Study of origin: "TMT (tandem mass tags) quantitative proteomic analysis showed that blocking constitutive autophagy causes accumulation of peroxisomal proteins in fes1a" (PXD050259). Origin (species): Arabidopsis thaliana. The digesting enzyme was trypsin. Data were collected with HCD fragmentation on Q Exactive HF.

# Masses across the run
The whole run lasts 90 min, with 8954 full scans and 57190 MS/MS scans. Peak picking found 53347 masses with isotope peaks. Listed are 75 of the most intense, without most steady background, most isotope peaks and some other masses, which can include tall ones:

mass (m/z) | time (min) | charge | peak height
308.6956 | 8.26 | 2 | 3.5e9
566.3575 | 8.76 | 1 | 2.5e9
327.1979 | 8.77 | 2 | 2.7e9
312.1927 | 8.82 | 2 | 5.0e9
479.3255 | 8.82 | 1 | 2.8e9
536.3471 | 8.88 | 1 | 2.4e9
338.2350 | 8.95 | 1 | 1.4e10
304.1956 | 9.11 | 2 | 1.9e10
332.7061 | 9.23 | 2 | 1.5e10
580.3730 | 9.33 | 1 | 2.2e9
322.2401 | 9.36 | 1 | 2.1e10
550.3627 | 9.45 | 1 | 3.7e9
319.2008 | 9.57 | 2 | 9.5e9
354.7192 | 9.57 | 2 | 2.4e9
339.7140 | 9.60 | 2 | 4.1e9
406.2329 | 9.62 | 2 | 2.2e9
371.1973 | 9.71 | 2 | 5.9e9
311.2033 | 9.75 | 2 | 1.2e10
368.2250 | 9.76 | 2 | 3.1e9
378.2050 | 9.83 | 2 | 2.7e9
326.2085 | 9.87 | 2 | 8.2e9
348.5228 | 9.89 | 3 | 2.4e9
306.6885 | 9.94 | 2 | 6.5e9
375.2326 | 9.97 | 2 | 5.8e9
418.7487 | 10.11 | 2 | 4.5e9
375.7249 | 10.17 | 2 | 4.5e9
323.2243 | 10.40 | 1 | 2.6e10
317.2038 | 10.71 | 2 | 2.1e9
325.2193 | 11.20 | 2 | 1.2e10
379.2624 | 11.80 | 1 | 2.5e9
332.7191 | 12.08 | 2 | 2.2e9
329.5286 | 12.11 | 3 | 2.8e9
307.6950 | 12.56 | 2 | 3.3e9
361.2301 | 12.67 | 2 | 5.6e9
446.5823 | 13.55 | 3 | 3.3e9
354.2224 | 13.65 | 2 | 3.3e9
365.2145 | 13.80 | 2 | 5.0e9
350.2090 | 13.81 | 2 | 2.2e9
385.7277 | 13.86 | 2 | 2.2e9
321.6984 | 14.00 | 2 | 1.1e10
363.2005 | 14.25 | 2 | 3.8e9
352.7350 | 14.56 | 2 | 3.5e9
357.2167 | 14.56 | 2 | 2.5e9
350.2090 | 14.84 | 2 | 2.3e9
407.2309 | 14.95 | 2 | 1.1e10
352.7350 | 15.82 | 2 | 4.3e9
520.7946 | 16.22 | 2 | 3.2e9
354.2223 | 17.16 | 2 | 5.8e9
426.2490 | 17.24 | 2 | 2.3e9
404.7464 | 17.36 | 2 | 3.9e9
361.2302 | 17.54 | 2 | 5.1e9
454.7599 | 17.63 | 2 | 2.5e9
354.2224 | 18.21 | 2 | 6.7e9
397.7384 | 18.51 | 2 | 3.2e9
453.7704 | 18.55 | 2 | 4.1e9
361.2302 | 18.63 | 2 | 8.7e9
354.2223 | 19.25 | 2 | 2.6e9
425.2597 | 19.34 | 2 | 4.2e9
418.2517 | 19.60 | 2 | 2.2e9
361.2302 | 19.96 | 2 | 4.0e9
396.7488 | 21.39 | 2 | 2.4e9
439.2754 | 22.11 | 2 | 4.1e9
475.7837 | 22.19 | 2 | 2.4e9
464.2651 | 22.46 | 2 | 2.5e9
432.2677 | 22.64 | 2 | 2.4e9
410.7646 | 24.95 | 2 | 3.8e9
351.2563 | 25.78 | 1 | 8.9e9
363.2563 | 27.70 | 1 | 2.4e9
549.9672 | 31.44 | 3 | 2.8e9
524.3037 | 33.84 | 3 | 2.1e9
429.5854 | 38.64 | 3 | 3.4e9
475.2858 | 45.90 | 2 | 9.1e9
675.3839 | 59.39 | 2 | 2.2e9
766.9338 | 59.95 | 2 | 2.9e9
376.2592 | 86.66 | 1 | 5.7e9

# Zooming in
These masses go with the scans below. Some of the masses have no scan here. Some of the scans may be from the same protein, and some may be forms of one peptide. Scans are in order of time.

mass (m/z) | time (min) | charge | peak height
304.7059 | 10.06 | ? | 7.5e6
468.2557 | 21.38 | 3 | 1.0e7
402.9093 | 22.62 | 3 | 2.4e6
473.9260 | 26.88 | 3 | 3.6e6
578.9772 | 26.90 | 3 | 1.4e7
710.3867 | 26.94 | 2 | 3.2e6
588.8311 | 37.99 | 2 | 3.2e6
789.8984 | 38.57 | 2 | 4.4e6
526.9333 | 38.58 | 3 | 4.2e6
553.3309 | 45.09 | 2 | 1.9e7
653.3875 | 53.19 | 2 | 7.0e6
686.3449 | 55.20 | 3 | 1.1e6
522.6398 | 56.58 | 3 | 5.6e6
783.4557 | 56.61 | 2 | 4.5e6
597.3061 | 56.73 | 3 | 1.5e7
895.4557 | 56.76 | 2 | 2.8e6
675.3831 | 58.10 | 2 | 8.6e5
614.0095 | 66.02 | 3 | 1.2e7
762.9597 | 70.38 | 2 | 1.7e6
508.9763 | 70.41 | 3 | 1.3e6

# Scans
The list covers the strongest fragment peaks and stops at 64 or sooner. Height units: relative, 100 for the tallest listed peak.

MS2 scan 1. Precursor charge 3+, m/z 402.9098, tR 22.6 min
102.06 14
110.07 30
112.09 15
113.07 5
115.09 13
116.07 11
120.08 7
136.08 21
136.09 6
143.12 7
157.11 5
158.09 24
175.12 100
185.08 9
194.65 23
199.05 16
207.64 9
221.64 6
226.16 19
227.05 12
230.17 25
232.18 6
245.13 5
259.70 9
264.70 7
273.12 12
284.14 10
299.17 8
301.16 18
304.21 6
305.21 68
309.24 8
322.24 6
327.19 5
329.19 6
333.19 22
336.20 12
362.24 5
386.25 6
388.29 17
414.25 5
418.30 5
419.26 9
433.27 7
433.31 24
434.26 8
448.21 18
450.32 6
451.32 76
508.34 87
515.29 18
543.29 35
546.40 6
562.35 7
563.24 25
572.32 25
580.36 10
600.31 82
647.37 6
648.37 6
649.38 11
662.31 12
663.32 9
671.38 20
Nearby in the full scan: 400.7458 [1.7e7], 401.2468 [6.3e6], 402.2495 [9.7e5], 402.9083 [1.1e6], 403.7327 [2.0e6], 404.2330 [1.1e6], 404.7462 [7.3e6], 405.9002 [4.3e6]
Matched peaks:
immonium E: 102.06
immonium R-17: 112.09
y1^2+: 226.16
b3-17: 284.14
b3: 301.16
y3^2+: 304.21
cleaved tag: 305.21
a4: 386.25
b4: 414.25
y1-18: 433.31
y1: 451.32
y2: 508.34
a5: 515.29
b5: 543.29
a6: 572.32
b6: 600.31
Proposed peptide: SGRLEGVGK(tmtpro) (confidence 99%)
Protein: Ribonuclease J (RNJ, Q84W56)

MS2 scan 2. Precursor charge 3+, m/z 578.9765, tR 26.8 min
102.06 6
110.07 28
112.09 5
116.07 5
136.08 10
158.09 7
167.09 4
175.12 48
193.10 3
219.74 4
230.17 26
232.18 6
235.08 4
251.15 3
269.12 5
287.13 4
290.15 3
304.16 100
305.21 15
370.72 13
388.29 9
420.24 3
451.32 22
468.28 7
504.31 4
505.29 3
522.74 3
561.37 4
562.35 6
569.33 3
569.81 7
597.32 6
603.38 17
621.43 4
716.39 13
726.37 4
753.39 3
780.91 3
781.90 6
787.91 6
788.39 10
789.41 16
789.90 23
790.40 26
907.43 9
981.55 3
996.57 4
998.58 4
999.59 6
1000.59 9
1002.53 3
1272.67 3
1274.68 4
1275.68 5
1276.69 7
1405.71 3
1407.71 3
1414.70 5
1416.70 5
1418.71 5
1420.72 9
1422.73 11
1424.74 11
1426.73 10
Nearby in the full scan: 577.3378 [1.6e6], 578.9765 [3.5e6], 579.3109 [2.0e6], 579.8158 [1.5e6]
Matched peaks:
immonium E: 102.06
immonium R-17: 112.09
immonium Y: 136.08
y1-17: 158.09
y1: 175.12
y2-17: 287.13
y2: 304.16
cleaved tag: 305.21
b1: 468.28
y6^2+: 505.29
a2: 569.33
y7^2+: 569.81
b2: 597.32
b7^2+: 716.39
b3: 726.37
b8^2+: 780.91
Proposed peptide: (tmtpro)-YEESK(tmtpro)ADER (confidence 99%)
Protein: Ribonuclease J (RNJ, Q84W56)

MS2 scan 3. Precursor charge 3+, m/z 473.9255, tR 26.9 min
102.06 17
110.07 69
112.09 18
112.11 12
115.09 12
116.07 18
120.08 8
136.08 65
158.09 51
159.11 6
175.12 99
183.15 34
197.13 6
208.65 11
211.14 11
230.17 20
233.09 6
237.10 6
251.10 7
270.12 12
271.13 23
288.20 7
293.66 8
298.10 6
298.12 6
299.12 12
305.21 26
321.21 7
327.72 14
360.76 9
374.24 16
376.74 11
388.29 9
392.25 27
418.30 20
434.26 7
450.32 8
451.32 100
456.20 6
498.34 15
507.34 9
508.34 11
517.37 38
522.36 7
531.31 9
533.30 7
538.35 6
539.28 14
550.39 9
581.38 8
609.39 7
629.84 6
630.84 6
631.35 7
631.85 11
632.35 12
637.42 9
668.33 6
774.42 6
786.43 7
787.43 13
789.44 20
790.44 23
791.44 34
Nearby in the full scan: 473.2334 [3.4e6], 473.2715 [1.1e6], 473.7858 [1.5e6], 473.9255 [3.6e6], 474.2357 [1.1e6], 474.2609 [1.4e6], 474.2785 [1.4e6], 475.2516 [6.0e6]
Matched peaks:
immonium E: 102.06
cleaved tag: 305.21
b1: 392.25
y1: 451.32
b2: 539.28
y2: 550.39
y3: 637.42
b3: 668.33
Proposed peptide: (tmtpro)-SM(ox)EDSVK(tmtpro) (confidence 90%)
Protein: Ribonuclease J (RNJ, Q84W56)

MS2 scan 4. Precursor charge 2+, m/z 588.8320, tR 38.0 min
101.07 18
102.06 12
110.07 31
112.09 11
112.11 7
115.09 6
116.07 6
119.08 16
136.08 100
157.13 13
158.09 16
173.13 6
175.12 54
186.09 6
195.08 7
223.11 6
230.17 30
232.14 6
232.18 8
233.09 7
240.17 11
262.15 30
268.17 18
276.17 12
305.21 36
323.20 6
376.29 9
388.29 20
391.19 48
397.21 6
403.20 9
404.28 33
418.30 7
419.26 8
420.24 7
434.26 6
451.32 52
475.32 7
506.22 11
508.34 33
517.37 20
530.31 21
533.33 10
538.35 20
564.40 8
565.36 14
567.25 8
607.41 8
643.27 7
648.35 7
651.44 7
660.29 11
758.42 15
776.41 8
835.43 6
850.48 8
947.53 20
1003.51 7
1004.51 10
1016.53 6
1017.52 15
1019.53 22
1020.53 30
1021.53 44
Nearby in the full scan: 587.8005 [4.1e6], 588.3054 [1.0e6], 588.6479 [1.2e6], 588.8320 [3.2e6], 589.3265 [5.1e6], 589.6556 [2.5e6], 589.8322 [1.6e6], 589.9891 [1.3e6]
Matched peaks:
immonium E: 102.06
immonium R-17: 112.09
y1-17: 158.09
y1: 175.12
y2: 262.15
int IPG: 268.17
cleaved tag: 305.21
a1: 376.29
y3: 391.19
b1: 404.28
y4: 506.22
b2: 517.37
y6-17: 643.27
y6: 660.29
Proposed peptide: (tmtpro)-VIPGN(deam)ESR (confidence 99%)
Protein: Ribonuclease J (RNJ, Q84W56)

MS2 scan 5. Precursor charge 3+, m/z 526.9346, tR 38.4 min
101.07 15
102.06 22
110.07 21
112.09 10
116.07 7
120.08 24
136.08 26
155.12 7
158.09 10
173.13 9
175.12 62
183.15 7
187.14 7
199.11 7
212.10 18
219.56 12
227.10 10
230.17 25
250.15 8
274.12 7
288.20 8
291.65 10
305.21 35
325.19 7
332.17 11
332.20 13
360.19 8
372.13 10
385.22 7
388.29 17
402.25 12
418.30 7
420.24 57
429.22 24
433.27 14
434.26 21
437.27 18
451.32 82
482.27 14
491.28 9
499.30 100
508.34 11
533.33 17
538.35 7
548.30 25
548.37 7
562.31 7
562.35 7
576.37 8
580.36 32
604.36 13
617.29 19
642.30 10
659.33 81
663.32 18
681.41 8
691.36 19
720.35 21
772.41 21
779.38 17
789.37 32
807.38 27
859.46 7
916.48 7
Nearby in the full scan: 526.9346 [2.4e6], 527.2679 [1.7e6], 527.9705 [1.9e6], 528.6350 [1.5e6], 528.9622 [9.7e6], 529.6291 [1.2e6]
Matched peaks:
immonium Q: 101.07
immonium R-17: 112.09
y1-17: 158.09
y1: 175.12
int PN: 212.10
y4^2+: 250.15
int IC(cam): 274.12
y2: 288.20
cleaved tag: 305.21
int PNI: 325.19
int C(cam)PN: 372.13
y3-17: 385.22
y3: 402.25
b1: 420.24
y4-17: 482.27
y4: 499.30
b2: 548.30
y5-17: 642.30
y5: 659.33
b3: 663.32
b4: 720.35
y6: 772.41
a5: 779.38
b5-18: 789.37
b5: 807.38
Proposed peptide: (tmtpro)-DQDGSIC(cam)PNIR (confidence 99%)
Protein: Acyl-coenzyme A oxidase 3, peroxisomal (ACX3, P0CZ23)

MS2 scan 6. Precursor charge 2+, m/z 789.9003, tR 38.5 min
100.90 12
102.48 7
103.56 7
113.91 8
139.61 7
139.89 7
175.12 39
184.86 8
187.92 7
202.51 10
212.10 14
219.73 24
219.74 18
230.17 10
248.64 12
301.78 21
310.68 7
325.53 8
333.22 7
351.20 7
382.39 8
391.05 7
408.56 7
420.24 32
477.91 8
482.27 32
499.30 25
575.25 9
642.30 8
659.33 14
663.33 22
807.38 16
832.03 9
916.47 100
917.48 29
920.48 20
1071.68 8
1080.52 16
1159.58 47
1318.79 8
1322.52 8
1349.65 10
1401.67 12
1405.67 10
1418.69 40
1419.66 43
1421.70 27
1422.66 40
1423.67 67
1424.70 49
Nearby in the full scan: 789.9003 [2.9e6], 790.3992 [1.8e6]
Same neutral mass as scan 5, in a different charge state and at about the same time. Recurring here: that scan's b1, b3, b5, y1, y4 and y5.
Matched peaks:
y1: 175.12
b1: 420.24
y4-17: 482.27
y4: 499.30
y5-17: 642.30
y5: 659.33
b3: 663.33
b5: 807.38
y8: 916.47
b6: 920.48
b7: 1080.52
y10: 1159.58
Proposed peptide: (tmtpro)-DQDGSIC(cam)PNIR (confidence 99%)
Protein: Acyl-coenzyme A oxidase 3, peroxisomal (ACX3, P0CZ23)

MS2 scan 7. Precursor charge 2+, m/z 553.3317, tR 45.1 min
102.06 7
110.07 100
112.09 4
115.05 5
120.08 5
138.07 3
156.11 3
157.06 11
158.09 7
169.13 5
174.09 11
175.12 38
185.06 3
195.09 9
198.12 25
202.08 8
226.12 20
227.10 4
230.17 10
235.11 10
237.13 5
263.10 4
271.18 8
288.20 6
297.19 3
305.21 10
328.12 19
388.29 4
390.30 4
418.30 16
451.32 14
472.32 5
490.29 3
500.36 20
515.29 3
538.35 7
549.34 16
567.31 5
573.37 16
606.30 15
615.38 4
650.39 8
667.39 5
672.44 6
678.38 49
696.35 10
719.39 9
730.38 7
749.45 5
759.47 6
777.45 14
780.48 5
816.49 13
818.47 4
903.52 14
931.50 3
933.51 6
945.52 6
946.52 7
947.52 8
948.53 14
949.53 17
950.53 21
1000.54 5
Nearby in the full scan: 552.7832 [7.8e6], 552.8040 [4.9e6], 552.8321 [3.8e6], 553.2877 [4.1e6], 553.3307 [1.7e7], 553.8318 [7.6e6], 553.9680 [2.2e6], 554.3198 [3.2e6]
Matched peaks:
immonium E: 102.06
immonium R-17: 112.09
y1-17: 158.09
y1: 175.12
y2-17: 271.18
y2: 288.20
cleaved tag: 305.21
y4: 500.36
b3: 606.30
y5: 615.38
b4: 719.39
Proposed peptide: (tmtpro)-GEDIVLR (confidence 80%)
Protein: Guanylate kinase 3, chloroplastic (GK3, Q94JM2), if the peptide is right

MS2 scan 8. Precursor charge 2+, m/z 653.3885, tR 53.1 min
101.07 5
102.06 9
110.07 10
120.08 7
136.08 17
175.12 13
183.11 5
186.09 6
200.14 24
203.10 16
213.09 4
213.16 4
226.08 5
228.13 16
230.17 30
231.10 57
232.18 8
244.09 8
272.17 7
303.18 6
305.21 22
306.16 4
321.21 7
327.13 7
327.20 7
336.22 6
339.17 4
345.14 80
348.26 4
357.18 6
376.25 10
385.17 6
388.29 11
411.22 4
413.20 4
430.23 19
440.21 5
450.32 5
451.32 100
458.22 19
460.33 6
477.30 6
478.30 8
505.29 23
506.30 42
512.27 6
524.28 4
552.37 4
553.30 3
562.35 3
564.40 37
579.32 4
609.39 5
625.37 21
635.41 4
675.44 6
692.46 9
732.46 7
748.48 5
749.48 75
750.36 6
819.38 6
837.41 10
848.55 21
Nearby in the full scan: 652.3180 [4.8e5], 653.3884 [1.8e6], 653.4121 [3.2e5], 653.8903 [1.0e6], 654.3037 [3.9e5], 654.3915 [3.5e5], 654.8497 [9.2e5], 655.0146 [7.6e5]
Matched peaks:
immonium Q: 101.07
immonium E: 102.06
int GQ: 186.09
int NL-28: 200.14
a2: 203.10
b2-18: 213.09
int LV: 213.16
int EN-18: 226.08
int NL: 228.13
b2: 231.10
int EN: 244.09
cleaved tag: 305.21
b3-18: 327.13
int NLV: 327.20
int ENL-18: 339.17
b3: 345.14
int ENL: 357.18
a4: 430.23
b4-18: 440.21
y1: 451.32
b4: 458.22
y2: 564.40
y3-17: 675.44
y3: 692.46
y4-17: 732.46
y4: 749.48
y5: 848.55
Proposed peptide: TENLVGQLK(tmtpro) (confidence 99%)
Protein: Acyl-coenzyme A oxidase 3, peroxisomal (ACX3, P0CZ23)

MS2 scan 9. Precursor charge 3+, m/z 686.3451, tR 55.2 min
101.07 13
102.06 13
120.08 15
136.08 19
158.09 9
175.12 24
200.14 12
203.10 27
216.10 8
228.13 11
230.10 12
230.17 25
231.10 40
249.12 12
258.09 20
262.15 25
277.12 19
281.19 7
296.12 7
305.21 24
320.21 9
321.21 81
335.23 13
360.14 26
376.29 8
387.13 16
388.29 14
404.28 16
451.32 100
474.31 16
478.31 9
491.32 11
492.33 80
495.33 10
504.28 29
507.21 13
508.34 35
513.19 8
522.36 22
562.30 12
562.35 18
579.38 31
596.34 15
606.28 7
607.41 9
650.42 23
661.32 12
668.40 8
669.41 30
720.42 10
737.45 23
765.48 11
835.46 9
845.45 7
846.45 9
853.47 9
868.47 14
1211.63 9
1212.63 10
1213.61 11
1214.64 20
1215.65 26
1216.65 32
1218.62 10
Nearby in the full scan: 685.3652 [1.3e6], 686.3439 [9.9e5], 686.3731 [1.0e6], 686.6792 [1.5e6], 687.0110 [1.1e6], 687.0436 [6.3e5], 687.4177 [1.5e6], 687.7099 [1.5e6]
Matched peaks:
immonium Q: 101.07
immonium E: 102.06
immonium F: 120.08
a2: 203.10
b2: 231.10
cleaved tag: 305.21
b3: 360.14
int PC(cam)E: 387.13
y1: 451.32
b4: 507.21
y2-17: 562.35
y2: 579.38
b5: 606.28
y3: 650.42
y9-17^2+: 661.32
y4-17: 720.42
y4: 737.45
Proposed peptide: TEEFVINTPC(cam)ESAQK(tmtpro) (confidence 99%)
Protein: Acyl-coenzyme A oxidase 3, peroxisomal (ACX3, P0CZ23) (or a close relative)

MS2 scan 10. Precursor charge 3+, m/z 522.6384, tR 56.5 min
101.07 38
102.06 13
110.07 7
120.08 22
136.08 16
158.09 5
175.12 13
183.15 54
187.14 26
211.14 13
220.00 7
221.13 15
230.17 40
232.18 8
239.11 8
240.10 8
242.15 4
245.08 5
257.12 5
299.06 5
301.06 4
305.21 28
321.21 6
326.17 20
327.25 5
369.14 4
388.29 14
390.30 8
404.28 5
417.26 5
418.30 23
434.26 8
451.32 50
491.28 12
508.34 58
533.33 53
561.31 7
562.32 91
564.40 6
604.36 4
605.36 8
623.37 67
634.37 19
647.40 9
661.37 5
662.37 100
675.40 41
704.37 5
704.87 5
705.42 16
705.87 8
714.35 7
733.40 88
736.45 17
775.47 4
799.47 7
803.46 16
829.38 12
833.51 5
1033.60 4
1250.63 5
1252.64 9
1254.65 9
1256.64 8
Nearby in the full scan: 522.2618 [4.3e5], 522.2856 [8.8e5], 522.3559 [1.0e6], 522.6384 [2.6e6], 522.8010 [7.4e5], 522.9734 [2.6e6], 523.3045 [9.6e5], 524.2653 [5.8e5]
Matched peaks:
immonium E: 102.06
int PL-28: 183.15
int PL: 211.14
int DE: 245.08
cleaved tag: 305.21
int PLD: 326.17
a1: 390.30
y5^2+: 417.26
b1: 418.30
y1: 451.32
y2: 508.34
b2: 533.33
y3-18: 605.36
y3: 623.37
a3: 634.37
b3: 662.37
b4: 733.40
y4: 736.45
Proposed peptide: (tmtpro)-IDEAPLDGK(tmtpro) (confidence 99%)
Protein: Ribonuclease J (RNJ, Q84W56)

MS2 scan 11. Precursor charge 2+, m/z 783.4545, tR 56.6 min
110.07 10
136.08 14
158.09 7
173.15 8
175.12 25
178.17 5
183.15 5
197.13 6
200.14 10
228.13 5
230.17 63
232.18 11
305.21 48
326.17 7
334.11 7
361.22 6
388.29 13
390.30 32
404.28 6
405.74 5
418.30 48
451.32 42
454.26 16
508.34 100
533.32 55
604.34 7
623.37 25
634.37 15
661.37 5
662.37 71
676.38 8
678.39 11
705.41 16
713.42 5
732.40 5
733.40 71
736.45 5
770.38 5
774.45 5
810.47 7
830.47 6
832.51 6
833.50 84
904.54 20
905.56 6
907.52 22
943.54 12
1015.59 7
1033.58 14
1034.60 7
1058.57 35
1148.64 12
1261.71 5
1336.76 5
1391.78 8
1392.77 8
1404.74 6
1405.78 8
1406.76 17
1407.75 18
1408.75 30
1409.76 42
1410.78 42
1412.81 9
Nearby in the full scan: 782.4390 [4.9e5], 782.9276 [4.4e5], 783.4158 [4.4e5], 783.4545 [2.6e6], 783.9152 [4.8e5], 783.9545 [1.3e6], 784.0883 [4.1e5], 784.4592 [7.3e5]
The same neutral mass as scan 10, at another charge and at about the same time. The peaks in common include that scan's b1, b2, b3, b4, y1, y2, y3 and y4.
Matched peaks:
cleaved tag: 305.21
int PLD: 326.17
a1: 390.30
b1: 418.30
y1: 451.32
y2: 508.34
b2: 533.32
y3: 623.37
a3: 634.37
b3: 662.37
a4: 705.41
b4: 733.40
y4: 736.45
parent-18^2+: 774.45
y5: 833.50
y6: 904.54
b6: 943.54
y7: 1033.58
b7: 1058.57
Proposed peptide: (tmtpro)-IDEAPLDGK(tmtpro) (confidence 99%)
Protein: Ribonuclease J (RNJ, Q84W56)

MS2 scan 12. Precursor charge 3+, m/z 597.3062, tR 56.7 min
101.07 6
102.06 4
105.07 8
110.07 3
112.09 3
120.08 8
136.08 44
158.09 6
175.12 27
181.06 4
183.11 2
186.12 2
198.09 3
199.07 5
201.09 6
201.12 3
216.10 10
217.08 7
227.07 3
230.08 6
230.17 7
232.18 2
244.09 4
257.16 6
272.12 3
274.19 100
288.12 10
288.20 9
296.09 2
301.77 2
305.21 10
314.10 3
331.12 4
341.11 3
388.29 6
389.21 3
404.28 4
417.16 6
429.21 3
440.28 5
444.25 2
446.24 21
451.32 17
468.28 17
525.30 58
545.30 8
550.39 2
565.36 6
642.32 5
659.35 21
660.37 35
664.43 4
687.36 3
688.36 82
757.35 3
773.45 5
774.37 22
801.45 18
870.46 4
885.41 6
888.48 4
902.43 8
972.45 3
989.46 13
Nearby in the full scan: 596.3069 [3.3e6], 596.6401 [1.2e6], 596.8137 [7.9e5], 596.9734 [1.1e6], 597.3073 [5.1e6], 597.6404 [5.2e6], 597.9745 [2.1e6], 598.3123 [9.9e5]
Matched peaks:
immonium Q: 101.07
immonium R-17: 112.09
immonium Y: 136.08
y1-17: 158.09
y1: 175.12
int LS-18: 183.11
int SQ-18: 198.09
int LS: 201.12
int SQ: 216.10
int DN: 230.08
int QD: 244.09
y2-17: 257.16
int VGD: 272.12
y2: 274.19
cleaved tag: 305.21
int SQD: 331.12
y3: 389.21
y4-17: 429.21
a1: 440.28
y4: 446.24
b1: 468.28
b2: 525.30
y5: 545.30
y6-17: 642.32
y6: 659.35
a3: 660.37
b3: 688.36
y7-17: 757.35
a4: 773.45
y7: 774.37
b4: 801.45
b5-18: 870.46
y8-17: 885.41
b5: 888.48
y8: 902.43
y9: 989.46
Proposed peptide: (tmtpro)-YGYLSQDNVGDVR (confidence 99%)
Protein: Acyl-coenzyme A oxidase 3, peroxisomal (ACX3, P0CZ23) (or a close relative)

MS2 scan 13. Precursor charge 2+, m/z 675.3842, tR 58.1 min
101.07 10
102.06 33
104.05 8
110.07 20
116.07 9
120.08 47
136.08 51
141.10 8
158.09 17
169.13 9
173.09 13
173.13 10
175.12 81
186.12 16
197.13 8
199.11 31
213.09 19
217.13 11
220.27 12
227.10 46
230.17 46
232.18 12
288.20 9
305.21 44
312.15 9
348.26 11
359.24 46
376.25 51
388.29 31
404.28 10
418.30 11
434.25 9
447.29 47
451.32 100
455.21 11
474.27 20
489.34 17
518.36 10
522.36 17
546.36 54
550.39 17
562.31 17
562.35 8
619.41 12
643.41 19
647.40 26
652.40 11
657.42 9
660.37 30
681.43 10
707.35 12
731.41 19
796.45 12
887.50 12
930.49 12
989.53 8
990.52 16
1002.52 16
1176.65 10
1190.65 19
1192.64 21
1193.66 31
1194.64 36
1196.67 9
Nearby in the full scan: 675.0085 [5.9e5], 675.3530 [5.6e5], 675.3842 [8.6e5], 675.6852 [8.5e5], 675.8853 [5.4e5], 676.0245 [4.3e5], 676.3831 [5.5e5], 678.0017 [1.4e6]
Matched peaks:
immonium E: 102.06
y1-17: 158.09
y1: 175.12
y2: 288.20
cleaved tag: 305.21
a1: 348.26
b1: 376.25
y5: 643.41
b4: 707.35
Proposed peptide: (tmtpro)-ASEDLEIIR (confidence 90%)
Protein: Smr domain-containing protein (AN1_LOCUS5513, A0A654EMT5)

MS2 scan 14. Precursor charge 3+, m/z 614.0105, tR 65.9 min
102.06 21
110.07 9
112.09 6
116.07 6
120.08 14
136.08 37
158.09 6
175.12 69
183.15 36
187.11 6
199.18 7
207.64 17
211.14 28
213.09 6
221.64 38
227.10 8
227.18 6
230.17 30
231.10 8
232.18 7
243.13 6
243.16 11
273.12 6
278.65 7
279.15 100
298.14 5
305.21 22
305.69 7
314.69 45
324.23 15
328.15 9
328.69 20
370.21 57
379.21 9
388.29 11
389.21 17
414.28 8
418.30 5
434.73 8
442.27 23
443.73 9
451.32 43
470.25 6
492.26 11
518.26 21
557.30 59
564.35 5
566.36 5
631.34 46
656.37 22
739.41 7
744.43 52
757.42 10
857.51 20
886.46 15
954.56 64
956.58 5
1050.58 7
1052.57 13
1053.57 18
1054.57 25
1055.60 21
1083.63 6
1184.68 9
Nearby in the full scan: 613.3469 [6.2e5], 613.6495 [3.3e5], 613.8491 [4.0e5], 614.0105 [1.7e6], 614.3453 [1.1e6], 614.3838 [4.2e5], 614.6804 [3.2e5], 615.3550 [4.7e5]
Matched peaks:
immonium E: 102.06
immonium H: 110.07
immonium R-17: 112.09
y1-17: 158.09
y1: 175.12
int PL-28: 183.15
int LL-28: 199.18
int PL: 211.14
int TE-18: 213.09
b1^2+: 221.64
int EP: 227.10
int LL: 227.18
int TE: 231.10
int IE: 243.13
y2-17: 273.12
b2^2+: 279.15
cleaved tag: 305.21
int PLL: 324.23
int TEP: 328.15
b3^2+: 328.69
b4-18^2+: 370.21
b4^2+: 379.21
y3: 389.21
a1: 414.28
b5-18^2+: 434.73
b1: 442.27
b5^2+: 443.73
b6^2+: 492.26
y4: 518.26
b2: 557.30
int PLLIE: 566.36
y5: 631.34
b3: 656.37
b4-18: 739.41
y6: 744.43
b4: 757.42
y7: 857.51
b5: 886.46
y8: 954.56
Proposed peptide: (tmtpro)-HDVTEPLLIEVDR (confidence 99%)
Protein: UDP-glucuronic acid decarboxylase 3 (UXS3, Q9FIE8)

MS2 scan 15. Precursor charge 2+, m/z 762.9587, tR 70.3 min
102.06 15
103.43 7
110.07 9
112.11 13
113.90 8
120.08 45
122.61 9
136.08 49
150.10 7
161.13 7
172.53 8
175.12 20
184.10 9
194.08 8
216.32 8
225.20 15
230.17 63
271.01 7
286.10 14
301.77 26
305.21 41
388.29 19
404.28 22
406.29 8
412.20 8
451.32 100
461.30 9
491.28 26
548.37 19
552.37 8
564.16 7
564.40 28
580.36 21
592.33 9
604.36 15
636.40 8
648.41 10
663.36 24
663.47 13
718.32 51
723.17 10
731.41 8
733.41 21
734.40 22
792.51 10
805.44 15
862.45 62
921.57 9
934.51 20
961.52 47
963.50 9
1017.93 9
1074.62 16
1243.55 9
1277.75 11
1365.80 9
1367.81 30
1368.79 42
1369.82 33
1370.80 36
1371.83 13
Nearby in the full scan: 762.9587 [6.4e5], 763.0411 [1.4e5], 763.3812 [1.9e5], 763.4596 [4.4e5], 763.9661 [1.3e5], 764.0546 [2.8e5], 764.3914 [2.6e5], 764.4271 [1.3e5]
Matched peaks:
immonium E: 102.06
cleaved tag: 305.21
y1: 451.32
b2: 491.28
y2: 564.40
b3: 604.36
y3: 663.47
b4: 733.41
y4: 792.51
b5: 862.45
y5: 921.57
b6: 961.52
Proposed peptide: (tmtpro)-GELEEVLK(tmtpro) (confidence 90%)
Protein: Ribonuclease J (RNJ, Q84W56)

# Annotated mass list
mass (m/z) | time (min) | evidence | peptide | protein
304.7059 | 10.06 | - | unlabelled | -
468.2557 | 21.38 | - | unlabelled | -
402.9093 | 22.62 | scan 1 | SGRLEGVGK(tmtpro) | RNJ
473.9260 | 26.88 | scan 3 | (tmtpro)-SM(ox)EDSVK(tmtpro) | RNJ
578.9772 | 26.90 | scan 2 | (tmtpro)-YEESK(tmtpro)ADER | RNJ
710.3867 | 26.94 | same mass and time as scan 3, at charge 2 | (tmtpro)-SM(ox)EDSVK(tmtpro) | RNJ
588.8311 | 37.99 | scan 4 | (tmtpro)-VIPGN(deam)ESR | RNJ
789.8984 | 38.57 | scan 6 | (tmtpro)-DQDGSIC(cam)PNIR | ACX3
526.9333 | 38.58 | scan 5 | (tmtpro)-DQDGSIC(cam)PNIR | ACX3
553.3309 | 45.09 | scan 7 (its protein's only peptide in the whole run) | (tmtpro)-GEDIVLR (uncertain) | GK3, if the peptide is right (rests on one peptide)
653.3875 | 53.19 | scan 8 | TENLVGQLK(tmtpro) | ACX3
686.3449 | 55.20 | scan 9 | TEEFVINTPC(cam)ESAQK(tmtpro) | ACX3 (or a close relative)
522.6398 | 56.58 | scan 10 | (tmtpro)-IDEAPLDGK(tmtpro) | RNJ
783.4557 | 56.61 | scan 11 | (tmtpro)-IDEAPLDGK(tmtpro) | RNJ
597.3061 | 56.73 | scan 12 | (tmtpro)-YGYLSQDNVGDVR | ACX3 (or a close relative)
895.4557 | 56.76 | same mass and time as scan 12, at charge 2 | (tmtpro)-YGYLSQDNVGDVR | ACX3 (or a close relative)
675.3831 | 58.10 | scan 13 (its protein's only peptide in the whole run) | (tmtpro)-ASEDLEIIR | Smr domain-containing protein (A0A654EMT5) (rests on one peptide)
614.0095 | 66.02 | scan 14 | (tmtpro)-HDVTEPLLIEVDR | UXS3
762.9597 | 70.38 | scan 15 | (tmtpro)-GELEEVLK(tmtpro) | RNJ
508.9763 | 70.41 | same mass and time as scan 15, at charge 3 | (tmtpro)-GELEEVLK(tmtpro) | RNJ

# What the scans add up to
- Scans 1, 2, 3, 4, 10, 11 and 15: 6 peptides of Ribonuclease J (RNJ, Q84W56). These scans cover residues 80-95, 270-278, 437-444, 476-483 and 880-888 of its 911 residues.
- Scans 5, 6, 8, 9 and 12: 4 peptides of Acyl-coenzyme A oxidase 3, peroxisomal (ACX3, P0CZ23). These scans cover residues 210-224, 261-271, 450-458 and 619-631 of its 675 residues. 2 of the peptides could also come from a close relative.